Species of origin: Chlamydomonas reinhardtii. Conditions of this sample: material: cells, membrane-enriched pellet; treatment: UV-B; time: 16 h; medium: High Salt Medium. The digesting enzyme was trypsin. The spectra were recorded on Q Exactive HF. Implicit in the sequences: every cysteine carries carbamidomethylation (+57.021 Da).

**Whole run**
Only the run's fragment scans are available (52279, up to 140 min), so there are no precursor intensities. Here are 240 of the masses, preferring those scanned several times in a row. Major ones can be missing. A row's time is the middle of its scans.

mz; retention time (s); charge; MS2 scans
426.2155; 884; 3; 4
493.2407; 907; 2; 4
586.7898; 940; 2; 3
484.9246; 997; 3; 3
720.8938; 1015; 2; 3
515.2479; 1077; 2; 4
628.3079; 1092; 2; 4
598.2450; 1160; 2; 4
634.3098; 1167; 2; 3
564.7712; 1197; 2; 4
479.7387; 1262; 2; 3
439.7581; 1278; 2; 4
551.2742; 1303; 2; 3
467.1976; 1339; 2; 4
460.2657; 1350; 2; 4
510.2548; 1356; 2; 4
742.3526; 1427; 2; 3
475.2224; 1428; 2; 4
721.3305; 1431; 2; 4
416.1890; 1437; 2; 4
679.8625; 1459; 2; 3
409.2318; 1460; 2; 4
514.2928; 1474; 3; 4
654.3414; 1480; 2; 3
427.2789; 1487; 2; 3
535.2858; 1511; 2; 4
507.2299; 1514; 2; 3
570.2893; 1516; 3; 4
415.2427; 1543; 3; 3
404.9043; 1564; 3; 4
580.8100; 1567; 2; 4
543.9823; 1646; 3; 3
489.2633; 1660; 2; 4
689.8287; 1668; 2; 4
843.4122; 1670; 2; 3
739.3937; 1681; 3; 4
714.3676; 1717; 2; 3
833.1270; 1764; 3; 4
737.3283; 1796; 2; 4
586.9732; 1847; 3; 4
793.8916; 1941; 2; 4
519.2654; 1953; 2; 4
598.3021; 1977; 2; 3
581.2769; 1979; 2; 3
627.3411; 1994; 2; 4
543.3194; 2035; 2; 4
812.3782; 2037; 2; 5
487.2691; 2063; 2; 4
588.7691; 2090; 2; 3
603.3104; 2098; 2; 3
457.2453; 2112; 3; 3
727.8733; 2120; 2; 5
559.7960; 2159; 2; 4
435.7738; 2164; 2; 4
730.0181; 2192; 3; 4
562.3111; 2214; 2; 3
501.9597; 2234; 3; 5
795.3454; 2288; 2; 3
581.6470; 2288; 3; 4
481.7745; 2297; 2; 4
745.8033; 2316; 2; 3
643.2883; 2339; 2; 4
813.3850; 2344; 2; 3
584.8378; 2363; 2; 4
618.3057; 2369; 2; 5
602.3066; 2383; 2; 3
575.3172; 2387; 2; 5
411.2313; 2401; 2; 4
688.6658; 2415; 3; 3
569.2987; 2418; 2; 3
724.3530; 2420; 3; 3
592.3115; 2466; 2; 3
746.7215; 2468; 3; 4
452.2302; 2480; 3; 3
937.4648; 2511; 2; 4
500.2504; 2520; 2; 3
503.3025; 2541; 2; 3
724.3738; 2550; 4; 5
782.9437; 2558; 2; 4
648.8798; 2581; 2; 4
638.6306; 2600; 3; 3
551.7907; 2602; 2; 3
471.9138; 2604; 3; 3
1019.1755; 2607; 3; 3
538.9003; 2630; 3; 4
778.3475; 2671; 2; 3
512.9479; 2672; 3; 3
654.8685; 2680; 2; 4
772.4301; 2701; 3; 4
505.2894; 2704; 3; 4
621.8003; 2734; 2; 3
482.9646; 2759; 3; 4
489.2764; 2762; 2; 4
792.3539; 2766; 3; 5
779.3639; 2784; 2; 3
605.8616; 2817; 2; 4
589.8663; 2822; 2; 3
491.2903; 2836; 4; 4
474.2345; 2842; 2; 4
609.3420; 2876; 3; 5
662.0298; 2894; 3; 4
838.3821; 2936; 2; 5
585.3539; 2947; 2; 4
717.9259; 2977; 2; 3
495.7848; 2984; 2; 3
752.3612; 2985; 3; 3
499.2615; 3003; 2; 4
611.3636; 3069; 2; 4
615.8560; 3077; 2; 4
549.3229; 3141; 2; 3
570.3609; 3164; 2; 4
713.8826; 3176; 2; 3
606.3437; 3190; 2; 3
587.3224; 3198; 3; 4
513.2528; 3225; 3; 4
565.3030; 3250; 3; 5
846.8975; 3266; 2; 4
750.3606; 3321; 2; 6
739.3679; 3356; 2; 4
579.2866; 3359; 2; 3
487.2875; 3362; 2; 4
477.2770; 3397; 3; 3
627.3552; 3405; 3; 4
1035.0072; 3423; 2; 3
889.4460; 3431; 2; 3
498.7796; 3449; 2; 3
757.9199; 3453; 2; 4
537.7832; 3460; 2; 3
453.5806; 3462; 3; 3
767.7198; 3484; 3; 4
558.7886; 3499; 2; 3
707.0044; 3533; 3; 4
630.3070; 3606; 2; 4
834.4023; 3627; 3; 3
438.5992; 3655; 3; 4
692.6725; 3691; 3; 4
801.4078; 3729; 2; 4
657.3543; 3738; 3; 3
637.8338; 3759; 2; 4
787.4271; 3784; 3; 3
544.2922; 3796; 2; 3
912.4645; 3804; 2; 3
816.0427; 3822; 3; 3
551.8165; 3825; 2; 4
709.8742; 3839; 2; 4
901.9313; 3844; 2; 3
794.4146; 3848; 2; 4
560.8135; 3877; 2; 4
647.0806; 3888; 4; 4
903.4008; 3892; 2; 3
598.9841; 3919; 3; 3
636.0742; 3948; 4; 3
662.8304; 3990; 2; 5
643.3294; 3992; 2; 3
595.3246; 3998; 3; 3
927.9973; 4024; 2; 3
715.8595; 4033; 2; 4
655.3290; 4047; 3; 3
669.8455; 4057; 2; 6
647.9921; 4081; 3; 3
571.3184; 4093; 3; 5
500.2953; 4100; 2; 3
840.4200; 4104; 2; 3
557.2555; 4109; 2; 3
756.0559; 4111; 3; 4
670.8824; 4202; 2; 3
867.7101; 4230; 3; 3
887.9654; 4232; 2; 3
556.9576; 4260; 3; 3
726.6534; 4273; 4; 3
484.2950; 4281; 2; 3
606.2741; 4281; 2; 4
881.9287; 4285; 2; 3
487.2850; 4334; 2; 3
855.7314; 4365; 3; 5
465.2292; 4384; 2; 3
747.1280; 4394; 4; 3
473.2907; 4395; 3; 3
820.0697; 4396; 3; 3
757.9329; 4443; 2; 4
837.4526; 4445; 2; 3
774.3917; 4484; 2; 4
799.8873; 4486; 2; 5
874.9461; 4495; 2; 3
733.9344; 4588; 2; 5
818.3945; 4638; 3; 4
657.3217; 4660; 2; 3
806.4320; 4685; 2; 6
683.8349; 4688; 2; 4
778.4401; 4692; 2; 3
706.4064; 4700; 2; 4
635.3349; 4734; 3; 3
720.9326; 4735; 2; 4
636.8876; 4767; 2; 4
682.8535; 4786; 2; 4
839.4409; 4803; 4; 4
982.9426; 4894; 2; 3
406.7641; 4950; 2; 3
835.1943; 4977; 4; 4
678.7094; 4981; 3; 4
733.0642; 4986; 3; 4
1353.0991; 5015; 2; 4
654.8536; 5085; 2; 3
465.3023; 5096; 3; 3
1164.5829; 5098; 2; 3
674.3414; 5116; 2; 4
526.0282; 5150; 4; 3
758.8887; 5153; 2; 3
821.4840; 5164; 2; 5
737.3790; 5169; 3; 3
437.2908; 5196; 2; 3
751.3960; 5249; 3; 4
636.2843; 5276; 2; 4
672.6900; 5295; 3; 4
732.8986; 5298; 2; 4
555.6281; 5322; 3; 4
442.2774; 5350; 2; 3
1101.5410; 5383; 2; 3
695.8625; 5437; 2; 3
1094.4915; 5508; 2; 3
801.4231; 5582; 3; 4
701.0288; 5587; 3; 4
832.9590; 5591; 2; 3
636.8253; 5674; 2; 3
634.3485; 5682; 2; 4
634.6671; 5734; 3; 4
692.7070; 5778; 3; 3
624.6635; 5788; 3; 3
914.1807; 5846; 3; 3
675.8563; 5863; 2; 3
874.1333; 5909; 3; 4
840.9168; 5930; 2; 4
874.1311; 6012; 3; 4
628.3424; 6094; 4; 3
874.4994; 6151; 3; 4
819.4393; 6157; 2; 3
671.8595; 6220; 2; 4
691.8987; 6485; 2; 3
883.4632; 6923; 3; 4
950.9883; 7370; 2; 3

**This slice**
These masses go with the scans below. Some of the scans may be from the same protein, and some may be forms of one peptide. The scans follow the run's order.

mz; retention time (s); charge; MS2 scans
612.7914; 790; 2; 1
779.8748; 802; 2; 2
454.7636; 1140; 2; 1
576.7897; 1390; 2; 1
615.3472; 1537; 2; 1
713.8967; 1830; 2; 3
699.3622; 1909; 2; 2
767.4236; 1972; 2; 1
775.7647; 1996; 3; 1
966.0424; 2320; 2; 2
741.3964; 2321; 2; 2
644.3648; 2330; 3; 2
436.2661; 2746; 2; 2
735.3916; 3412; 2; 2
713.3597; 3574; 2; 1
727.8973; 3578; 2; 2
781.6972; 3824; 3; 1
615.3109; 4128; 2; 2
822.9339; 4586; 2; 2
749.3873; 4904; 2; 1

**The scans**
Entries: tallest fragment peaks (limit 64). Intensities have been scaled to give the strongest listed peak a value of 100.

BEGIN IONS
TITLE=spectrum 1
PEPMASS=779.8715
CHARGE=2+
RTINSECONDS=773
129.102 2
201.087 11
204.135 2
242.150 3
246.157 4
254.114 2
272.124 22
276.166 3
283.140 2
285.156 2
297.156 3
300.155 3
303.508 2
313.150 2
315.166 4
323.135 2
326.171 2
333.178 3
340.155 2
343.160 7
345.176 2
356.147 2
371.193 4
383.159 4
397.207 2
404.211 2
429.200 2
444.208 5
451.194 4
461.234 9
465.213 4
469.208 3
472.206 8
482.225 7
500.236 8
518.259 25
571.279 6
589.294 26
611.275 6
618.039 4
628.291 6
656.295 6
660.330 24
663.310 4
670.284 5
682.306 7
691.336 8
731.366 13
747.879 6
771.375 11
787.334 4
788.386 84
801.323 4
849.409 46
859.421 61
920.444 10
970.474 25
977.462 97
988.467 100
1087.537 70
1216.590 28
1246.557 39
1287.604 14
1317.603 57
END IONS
Best hit: AEAAEVEAGAAAGGAEGK (confidence 99%)
Explained peaks:
y2 204.135
y3 333.178
y4 404.211
y5 461.234
y6 518.259
y7 589.294
y8 660.330
y9 731.366
y10 788.386
y11 859.421
y12 988.467
y13 1087.537
y14 1216.590
y15 1287.604
b2 201.087
b3 272.124
b4 343.160
b5 472.206
b6 571.279
y1-H2O 129.102
y3-H2O 315.166
y5-NH3 444.208
y10-NH3 771.375
y12-H2O 970.474
b3-H2O 254.114
b7-H2O 682.306
internal AEV 300.155
internal AAEV 371.193
internal AEVE 429.200

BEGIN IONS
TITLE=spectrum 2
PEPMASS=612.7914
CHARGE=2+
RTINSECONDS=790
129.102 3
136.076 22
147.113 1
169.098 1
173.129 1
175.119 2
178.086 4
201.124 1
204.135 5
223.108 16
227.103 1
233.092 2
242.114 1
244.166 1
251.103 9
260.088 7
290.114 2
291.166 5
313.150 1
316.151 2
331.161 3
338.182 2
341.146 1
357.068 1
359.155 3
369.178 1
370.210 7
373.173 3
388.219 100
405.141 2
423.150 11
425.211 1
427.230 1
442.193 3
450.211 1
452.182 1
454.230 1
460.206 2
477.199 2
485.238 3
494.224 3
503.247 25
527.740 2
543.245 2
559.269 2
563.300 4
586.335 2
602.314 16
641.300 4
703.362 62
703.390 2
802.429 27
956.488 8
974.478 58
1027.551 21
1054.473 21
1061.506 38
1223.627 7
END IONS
Best hit: YSGDVTVDPSGK (confidence 99%)
Explained peaks:
y1 147.113
y2 204.135
y3 291.166
y4 388.219
y5 503.247
y6 602.314
y7 703.362
y8 802.429
y10 974.478
y11 1061.506
b2 251.103
b4 423.150
y1-H2O 129.102
y4-H2O 370.210
y5-H2O 485.238
b2-H2O 233.092
b3-H2O 290.114
b4-H2O 405.141
a2 223.108
internal VT-CO 173.129
internal VT 201.124
internal PSG 242.114
internal SGD 260.088
internal DVT 316.151
internal SGDV 359.155
internal GDVT 373.173
Imm-Y 136.076

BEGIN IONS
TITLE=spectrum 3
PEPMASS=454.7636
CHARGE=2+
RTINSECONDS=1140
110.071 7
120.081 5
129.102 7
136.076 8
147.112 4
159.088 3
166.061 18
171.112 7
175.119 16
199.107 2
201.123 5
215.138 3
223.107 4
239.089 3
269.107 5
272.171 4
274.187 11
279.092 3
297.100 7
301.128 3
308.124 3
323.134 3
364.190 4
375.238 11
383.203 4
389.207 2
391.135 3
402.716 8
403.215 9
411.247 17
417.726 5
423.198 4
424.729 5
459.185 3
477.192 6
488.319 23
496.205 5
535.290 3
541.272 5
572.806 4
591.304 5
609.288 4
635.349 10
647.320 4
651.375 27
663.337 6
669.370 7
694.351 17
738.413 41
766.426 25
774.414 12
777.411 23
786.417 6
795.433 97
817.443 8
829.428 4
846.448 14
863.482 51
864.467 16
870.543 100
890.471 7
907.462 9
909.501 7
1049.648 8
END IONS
Best hit: LGSYLVTR (confidence 98%)
Explained peaks:
y1 175.119
y3 375.238
y4 488.319
y5 651.375
y6 738.413
y7 795.433
b2 171.112
internal GSY 308.124
Imm-Y 136.076

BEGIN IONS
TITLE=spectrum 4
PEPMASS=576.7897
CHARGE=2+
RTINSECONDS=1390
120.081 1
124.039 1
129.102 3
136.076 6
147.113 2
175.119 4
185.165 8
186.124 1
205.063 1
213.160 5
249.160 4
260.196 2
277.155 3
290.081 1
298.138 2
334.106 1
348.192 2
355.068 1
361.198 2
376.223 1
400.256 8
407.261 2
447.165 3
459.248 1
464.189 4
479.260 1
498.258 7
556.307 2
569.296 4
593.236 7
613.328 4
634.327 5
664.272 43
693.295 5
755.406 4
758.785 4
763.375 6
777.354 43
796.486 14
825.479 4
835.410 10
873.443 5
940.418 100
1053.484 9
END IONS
Best hit: VLYLAECER (confidence 99%)
Explained peaks:
y1 175.119
y3 464.189
y4 593.236
y5 664.272
y6 777.354
y7 940.418
b2 213.160
b3 376.223
y3-NH3 447.165
a2 185.165
internal LY-CO 249.160
internal LY 277.155
internal EC 290.081
internal YLA 348.192
Imm-Y 136.076

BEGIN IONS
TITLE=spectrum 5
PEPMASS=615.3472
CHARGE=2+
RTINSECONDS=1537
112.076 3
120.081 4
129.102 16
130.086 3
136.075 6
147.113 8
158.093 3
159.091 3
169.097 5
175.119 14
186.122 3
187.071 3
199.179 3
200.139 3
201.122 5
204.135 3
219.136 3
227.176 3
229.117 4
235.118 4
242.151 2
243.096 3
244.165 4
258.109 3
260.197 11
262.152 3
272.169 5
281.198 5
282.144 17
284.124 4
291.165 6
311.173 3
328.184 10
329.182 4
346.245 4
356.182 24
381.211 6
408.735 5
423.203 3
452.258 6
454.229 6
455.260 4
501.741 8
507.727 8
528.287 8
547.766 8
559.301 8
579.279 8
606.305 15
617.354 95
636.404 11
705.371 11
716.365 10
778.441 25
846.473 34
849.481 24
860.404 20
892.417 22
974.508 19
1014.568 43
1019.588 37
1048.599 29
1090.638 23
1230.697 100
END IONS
Best hit: [+42.0106]-PAAVAFGDIAKK (confidence 99%)
Explained peaks:
y1 147.113
y3 346.245
y7 778.441
y8 849.481
y10 1019.588
y11 1090.638
b3 282.144
b4 381.211
y1-H2O 129.102
y1-NH3 130.086
a1 112.076
Imm-F 120.081

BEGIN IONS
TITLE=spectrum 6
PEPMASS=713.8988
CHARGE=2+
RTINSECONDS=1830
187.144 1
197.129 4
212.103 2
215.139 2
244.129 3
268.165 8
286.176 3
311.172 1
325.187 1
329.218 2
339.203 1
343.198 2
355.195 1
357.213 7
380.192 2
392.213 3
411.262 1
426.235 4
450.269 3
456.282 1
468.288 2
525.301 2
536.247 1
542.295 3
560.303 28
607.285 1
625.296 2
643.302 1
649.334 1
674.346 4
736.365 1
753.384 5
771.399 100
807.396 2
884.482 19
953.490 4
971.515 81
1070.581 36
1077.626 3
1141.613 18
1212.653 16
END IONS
Best hit: LTAAVSLPNPASSAK (confidence 99%)
Explained peaks:
y4 392.213
y6 560.303
y7 674.346
y8 771.399
y9 884.482
y10 971.515
y11 1070.581
y12 1141.613
y13 1212.653
b2 215.139
b3 286.176
b4 357.213
b5 456.282
y6-H2O 542.295
y8-H2O 753.384
b2-H2O 197.129
b3-H2O 268.165
b4-H2O 339.203
b6-H2O 525.301
a2 187.144
a4 329.218
internal PN 212.103
internal TAA 244.129
internal LPN 325.187
internal TAAV 343.198
internal PNPA 380.192

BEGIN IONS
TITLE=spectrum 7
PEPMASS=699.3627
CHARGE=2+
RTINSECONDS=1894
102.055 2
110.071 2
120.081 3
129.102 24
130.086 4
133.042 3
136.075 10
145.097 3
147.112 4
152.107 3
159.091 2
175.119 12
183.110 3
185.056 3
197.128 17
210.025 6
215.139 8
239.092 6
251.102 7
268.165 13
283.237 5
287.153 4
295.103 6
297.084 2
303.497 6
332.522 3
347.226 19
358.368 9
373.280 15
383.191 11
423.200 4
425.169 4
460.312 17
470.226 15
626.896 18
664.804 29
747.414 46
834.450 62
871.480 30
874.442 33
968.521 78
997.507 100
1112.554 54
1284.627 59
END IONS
Best hit: LTADYSSEALSIK (confidence 99%)
Explained peaks:
y1 147.112
y3 347.226
y4 460.312
y7 747.414
y8 834.450
y9 997.507
y10 1112.554
y12 1284.627
b2 215.139
y1-H2O 129.102
y1-NH3 130.086
b2-H2O 197.128
b3-H2O 268.165
b4-H2O 383.191
internal YS 251.102
Imm-E 102.055
Imm-Y 136.075

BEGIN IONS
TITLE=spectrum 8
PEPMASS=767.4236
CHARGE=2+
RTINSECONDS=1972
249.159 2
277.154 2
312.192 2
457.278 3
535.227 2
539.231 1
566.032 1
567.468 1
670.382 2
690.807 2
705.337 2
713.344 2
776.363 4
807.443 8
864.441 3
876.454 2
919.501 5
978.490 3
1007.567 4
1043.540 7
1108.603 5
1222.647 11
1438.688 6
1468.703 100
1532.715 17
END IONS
Best hit: [+27.9949]-VAINTSIHNVGPGVK (confidence 85%)
Explained peaks:
y5 457.278
y7 670.382
y8 807.443
y10 1007.567
y11 1108.603
y12 1222.647
b3 312.192
b8 864.441
b9 978.490

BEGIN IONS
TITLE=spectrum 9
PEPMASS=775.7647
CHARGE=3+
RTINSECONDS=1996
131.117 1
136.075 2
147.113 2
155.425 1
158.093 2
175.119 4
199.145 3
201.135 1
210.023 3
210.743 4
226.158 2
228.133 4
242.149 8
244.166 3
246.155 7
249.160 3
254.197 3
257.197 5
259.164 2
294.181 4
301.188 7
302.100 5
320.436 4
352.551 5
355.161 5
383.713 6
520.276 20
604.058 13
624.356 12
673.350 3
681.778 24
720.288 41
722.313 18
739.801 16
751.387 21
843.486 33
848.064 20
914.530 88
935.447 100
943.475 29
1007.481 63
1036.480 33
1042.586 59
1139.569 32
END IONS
Best hit: LQGGEKVTGSVQVQATNLTLGPK (confidence 90%)
Explained peaks:
y1 147.113
y2 244.166
y3 301.188
y8 843.486
y9 914.530
y10 1042.586
b2 242.149
y5-H2O^2 249.160
b11-NH3^2 520.276

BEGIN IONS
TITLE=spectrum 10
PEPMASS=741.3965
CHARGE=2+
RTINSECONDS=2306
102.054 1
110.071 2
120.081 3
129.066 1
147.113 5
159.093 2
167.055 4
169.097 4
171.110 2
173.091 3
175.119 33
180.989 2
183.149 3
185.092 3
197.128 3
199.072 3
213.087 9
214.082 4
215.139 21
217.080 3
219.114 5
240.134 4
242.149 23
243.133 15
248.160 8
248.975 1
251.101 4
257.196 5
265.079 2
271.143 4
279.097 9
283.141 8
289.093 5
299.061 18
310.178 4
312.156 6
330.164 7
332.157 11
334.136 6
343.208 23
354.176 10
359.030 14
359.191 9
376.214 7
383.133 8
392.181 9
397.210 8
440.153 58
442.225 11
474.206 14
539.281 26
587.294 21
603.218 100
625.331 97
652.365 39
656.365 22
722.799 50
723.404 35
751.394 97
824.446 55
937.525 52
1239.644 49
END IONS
Best hit: LESSGALTALYQTK (confidence 99%)
Explained peaks:
y1 147.113
y2 248.160
y3 376.214
y4 539.281
y5 652.365
y6 723.404
y7 824.446
y8 937.525
y12 1239.644
b2 243.133
b3 330.164
y3-NH3 359.191
b3-H2O 312.156
a2 215.139
internal GAL 242.149
Imm-E 102.054

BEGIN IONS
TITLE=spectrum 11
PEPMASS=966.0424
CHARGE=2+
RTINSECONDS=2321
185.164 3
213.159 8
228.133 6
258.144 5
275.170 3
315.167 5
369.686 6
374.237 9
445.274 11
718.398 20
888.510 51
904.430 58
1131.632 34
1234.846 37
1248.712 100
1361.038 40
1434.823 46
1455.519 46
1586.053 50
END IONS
Best hit: LVINSTTASGVGITATAVQK (confidence 90%)
Explained peaks:
y2 275.170
y3 374.237
y4 445.274
y9 888.510
y12 1131.632
b2 213.159
y2-NH3 258.144
a2 185.164

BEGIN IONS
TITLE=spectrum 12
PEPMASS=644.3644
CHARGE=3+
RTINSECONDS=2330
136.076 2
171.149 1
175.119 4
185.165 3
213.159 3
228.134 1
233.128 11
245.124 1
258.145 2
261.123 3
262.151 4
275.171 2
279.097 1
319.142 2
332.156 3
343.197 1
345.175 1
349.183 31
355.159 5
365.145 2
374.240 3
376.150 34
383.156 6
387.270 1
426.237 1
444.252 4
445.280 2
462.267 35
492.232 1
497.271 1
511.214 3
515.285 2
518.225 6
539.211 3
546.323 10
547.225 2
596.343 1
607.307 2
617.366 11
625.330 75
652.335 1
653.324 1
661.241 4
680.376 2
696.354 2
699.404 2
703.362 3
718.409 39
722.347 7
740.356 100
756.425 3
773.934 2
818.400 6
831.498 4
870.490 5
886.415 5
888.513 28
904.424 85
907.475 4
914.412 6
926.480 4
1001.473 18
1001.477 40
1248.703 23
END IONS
The same neutral mass as scan 11, in a different charge state and at about the same time. Recurring here: that scan's b2, y2, y3, y4 and y9.
Best hit: LVINSTTASGVGITATAVQK (confidence 90%)
Explained peaks:
y2 275.171
y3 374.240
y4 445.280
y5 546.323
y6 617.366
y7 718.409
y8 831.498
y9 888.513
b2 213.159
y2-NH3 258.145
y9-H2O 870.490
b10-H2O 926.480
a2 185.165

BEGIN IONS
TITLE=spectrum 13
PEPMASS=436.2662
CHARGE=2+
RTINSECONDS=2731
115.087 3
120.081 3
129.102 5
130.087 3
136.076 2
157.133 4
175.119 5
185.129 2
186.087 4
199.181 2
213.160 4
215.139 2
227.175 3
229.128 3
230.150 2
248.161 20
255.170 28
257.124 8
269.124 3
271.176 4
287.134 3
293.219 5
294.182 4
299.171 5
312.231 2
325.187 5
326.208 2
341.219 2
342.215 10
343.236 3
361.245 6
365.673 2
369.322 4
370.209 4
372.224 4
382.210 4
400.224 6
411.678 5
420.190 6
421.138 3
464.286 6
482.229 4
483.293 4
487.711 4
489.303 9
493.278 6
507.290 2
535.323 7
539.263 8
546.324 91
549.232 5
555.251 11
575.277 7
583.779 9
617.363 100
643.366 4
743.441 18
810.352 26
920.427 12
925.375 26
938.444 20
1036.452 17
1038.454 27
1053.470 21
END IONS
Best hit: [+27.9949]-ILAGGALTK (confidence 80%)
Explained peaks:
y2 248.161
y3 361.245
y5 489.303
y6 546.324
y7 617.363
b2 255.170
b3 326.208
y1-H2O 129.102
y1-NH3 130.087
y2-H2O 230.150
y3-H2O 343.236
b6-H2O 493.278
a2 227.175
internal LA-CO 157.133
internal LA 185.129
internal AGG 186.087
internal LT 215.139
internal AGGA 257.124
internal LAGG 299.171

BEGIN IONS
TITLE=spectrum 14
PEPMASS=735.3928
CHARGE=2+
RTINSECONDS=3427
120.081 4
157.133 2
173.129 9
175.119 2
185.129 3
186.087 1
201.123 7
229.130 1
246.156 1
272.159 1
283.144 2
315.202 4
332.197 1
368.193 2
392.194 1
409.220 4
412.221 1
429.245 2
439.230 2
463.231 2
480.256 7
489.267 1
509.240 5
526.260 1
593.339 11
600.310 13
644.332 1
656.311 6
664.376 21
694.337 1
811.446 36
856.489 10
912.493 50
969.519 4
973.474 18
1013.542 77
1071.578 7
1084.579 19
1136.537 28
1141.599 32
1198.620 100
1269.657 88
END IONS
Best hit: SLAGGATTFALAYAR (confidence 99%)
Explained peaks:
y1 175.119
y2 246.156
y3 409.220
y4 480.256
y5 593.339
y6 664.376
y7 811.446
y8 912.493
y9 1013.542
y10 1084.579
y11 1141.599
y12 1198.620
y13 1269.657
b2 201.123
b3 272.159
y2-NH3 229.130
y3-NH3 392.194
y4-NH3 463.231
b5-H2O 368.193
b6-H2O 439.230
a2 173.129
internal LA-CO 157.133
internal LA 185.129
internal AGG 186.087
internal FAL 332.197
Imm-F 120.081

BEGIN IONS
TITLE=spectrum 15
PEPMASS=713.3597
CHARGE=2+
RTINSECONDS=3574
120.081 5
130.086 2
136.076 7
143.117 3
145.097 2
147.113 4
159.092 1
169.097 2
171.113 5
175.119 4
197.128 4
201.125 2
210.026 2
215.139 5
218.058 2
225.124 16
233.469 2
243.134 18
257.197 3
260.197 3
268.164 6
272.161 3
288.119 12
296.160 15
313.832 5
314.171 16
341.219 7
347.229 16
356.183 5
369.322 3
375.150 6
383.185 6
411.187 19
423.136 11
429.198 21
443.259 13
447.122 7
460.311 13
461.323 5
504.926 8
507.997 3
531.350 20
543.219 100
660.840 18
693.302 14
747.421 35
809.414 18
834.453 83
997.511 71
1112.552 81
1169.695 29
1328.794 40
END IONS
Against scan 7, this peptide measures about 27.99 Da heavier. The peaks in common include that scan's y1, y3, y4, y7, y8, y9 and y10. Shifted by that mass: that scan's b2 to 243.134.
Best hit: [+27.9949]-LTADYSSEALSIK (confidence 90%)
Explained peaks:
y1 147.113
y2 260.197
y3 347.229
y4 460.311
y5 531.350
y7 747.421
y8 834.453
y9 997.511
y10 1112.552
b2 243.134
b3 314.171
b4 429.198
y1-NH3 130.086
b2-H2O 225.124
b3-H2O 296.160
b4-H2O 411.187
a2 215.139
internal LS 201.125
internal ALS 272.161
internal TAD 288.119
internal SSEA 375.150
Imm-Y 136.076

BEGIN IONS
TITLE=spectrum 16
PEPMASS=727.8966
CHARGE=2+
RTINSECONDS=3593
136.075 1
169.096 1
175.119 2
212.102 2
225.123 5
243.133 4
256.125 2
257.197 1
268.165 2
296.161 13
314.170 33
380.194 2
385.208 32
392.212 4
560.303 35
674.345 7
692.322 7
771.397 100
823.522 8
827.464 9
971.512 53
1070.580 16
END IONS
Relative to scan 6, the neutral mass is about 28.00 Da heavier. Shared peaks include that scan's y4, y6, y7, y8, y10 and y11. Moved by the same mass: that scan's b2 to 243.133, b3 to 314.170, b4 to 385.208.
Best hit: [+27.9949]-LTAAVSLPNPASSAK (confidence 85%)
Explained peaks:
y4 392.212
y6 560.303
y7 674.345
y8 771.397
y10 971.512
y11 1070.580
b2 243.133
b3 314.170
b4 385.208
b2-H2O 225.123
b3-H2O 296.161
internal PA 169.096
internal PN 212.102
internal PNPA 380.194

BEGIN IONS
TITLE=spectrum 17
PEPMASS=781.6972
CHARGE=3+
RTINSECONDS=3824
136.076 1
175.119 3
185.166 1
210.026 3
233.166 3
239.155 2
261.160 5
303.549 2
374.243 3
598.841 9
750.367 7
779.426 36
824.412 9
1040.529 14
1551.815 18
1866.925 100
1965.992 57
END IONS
Best hit: not identified

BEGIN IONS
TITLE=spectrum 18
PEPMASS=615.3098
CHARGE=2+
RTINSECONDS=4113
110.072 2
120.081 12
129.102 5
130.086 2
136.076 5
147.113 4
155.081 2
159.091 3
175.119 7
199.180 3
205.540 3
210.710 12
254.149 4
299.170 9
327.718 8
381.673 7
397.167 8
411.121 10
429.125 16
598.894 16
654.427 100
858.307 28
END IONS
Best hit: none found

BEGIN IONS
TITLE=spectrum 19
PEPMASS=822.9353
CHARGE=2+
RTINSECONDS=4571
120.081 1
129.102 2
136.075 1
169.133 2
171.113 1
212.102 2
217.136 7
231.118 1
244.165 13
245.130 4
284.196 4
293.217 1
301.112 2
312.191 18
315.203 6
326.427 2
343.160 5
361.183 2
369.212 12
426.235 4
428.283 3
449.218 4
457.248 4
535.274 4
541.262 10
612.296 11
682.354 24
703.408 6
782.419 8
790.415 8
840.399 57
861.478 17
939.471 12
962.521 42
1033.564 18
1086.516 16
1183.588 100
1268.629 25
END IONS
Best hit: [+27.9949]-GLLGGDAATGTFQLAPK (confidence 85%)
Explained peaks:
y2 244.165
y3 315.203
y4 428.283
y6 703.408
y8 861.478
y9 962.521
y10 1033.564
b3 312.191
b4 369.212
b5 426.235
b6 541.262
b7 612.296
y1-H2O 129.102
a2 171.113
a3 284.196
internal GGDA 301.112
internal LGGD 343.160
Imm-F 120.081

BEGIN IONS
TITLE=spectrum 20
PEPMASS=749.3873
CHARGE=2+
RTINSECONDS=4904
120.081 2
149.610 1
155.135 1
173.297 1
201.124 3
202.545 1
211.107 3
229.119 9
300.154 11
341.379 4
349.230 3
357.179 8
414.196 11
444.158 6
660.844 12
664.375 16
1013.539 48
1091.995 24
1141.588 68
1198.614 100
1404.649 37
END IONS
Best hit: [+27.9949]-SLAGGATTFALAYAR (confidence 40%)
Explained peaks:
y6 664.375
y9 1013.539
y11 1141.588
y12 1198.614
b2 229.119
b3 300.154
b4 357.179
b5 414.196
b2-H2O 211.107
a2 201.124
Imm-F 120.081

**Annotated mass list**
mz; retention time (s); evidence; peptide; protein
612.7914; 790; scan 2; YSGDVTVDPSGK; Uncharacterized protein (A8HPF4)
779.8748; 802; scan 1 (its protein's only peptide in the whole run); AEAAEVEAGAAAGGAEGK; tRNA (adenine(58)-N(1))-methyltransferase (A0A2K3DSA0) (rests on one peptide)
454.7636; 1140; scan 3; LGSYLVTR; Uncharacterized protein (A0A2K3DF22)
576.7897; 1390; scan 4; VLYLAECER; Armadillo-like repeats domain-containing protein (A0A2K3DCP5)
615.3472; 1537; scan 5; [+42.0106]-PAAVAFGDIAKK; Uncharacterized protein (A8HPF4)
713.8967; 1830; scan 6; LTAAVSLPNPASSAK; Uncharacterized protein (A8HPF4)
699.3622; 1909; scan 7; LTADYSSEALSIK; Uncharacterized protein (A8HPF4)
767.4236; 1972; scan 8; [+27.9949]-VAINTSIHNVGPGVK; Uncharacterized protein (A8HPF4)
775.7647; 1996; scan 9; LQGGEKVTGSVQVQATNLTLGPK; Uncharacterized protein (A8HPF4)
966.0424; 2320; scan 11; LVINSTTASGVGITATAVQK; Uncharacterized protein (A8HPF4)
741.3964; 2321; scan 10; LESSGALTALYQTK; Uncharacterized protein (A8HPF4)
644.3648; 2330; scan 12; LVINSTTASGVGITATAVQK; Uncharacterized protein (A8HPF4)
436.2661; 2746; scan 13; [+27.9949]-ILAGGALTK (uncertain); Uncharacterized protein (A8HPF4), if the peptide is right
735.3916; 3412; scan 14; SLAGGATTFALAYAR; Uncharacterized protein (A8HPF4)
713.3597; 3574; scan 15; [+27.9949]-LTADYSSEALSIK; Uncharacterized protein (A8HPF4)
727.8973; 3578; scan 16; [+27.9949]-LTAAVSLPNPASSAK; Uncharacterized protein (A8HPF4)
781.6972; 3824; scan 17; unknown; -
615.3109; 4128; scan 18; unknown; -
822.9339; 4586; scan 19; [+27.9949]-GLLGGDAATGTFQLAPK; Uncharacterized protein (A8HPF4)
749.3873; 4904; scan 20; [+27.9949]-SLAGGATTFALAYAR (only a guess); Uncharacterized protein (A8HPF4), if the peptide is right

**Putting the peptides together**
- Scans 2, 5, 6, 7, 8, 9, 10, 11, 12, 14, 15, 16 and 19: 10 peptides of Uncharacterized protein (CHLRE_01g013700v5, A8HPF4). These scans cover residues 2-13, 16-52, 71-125, 210-224 and 236-272 of its 280 residues. Scans 13 and 20 may belong here too.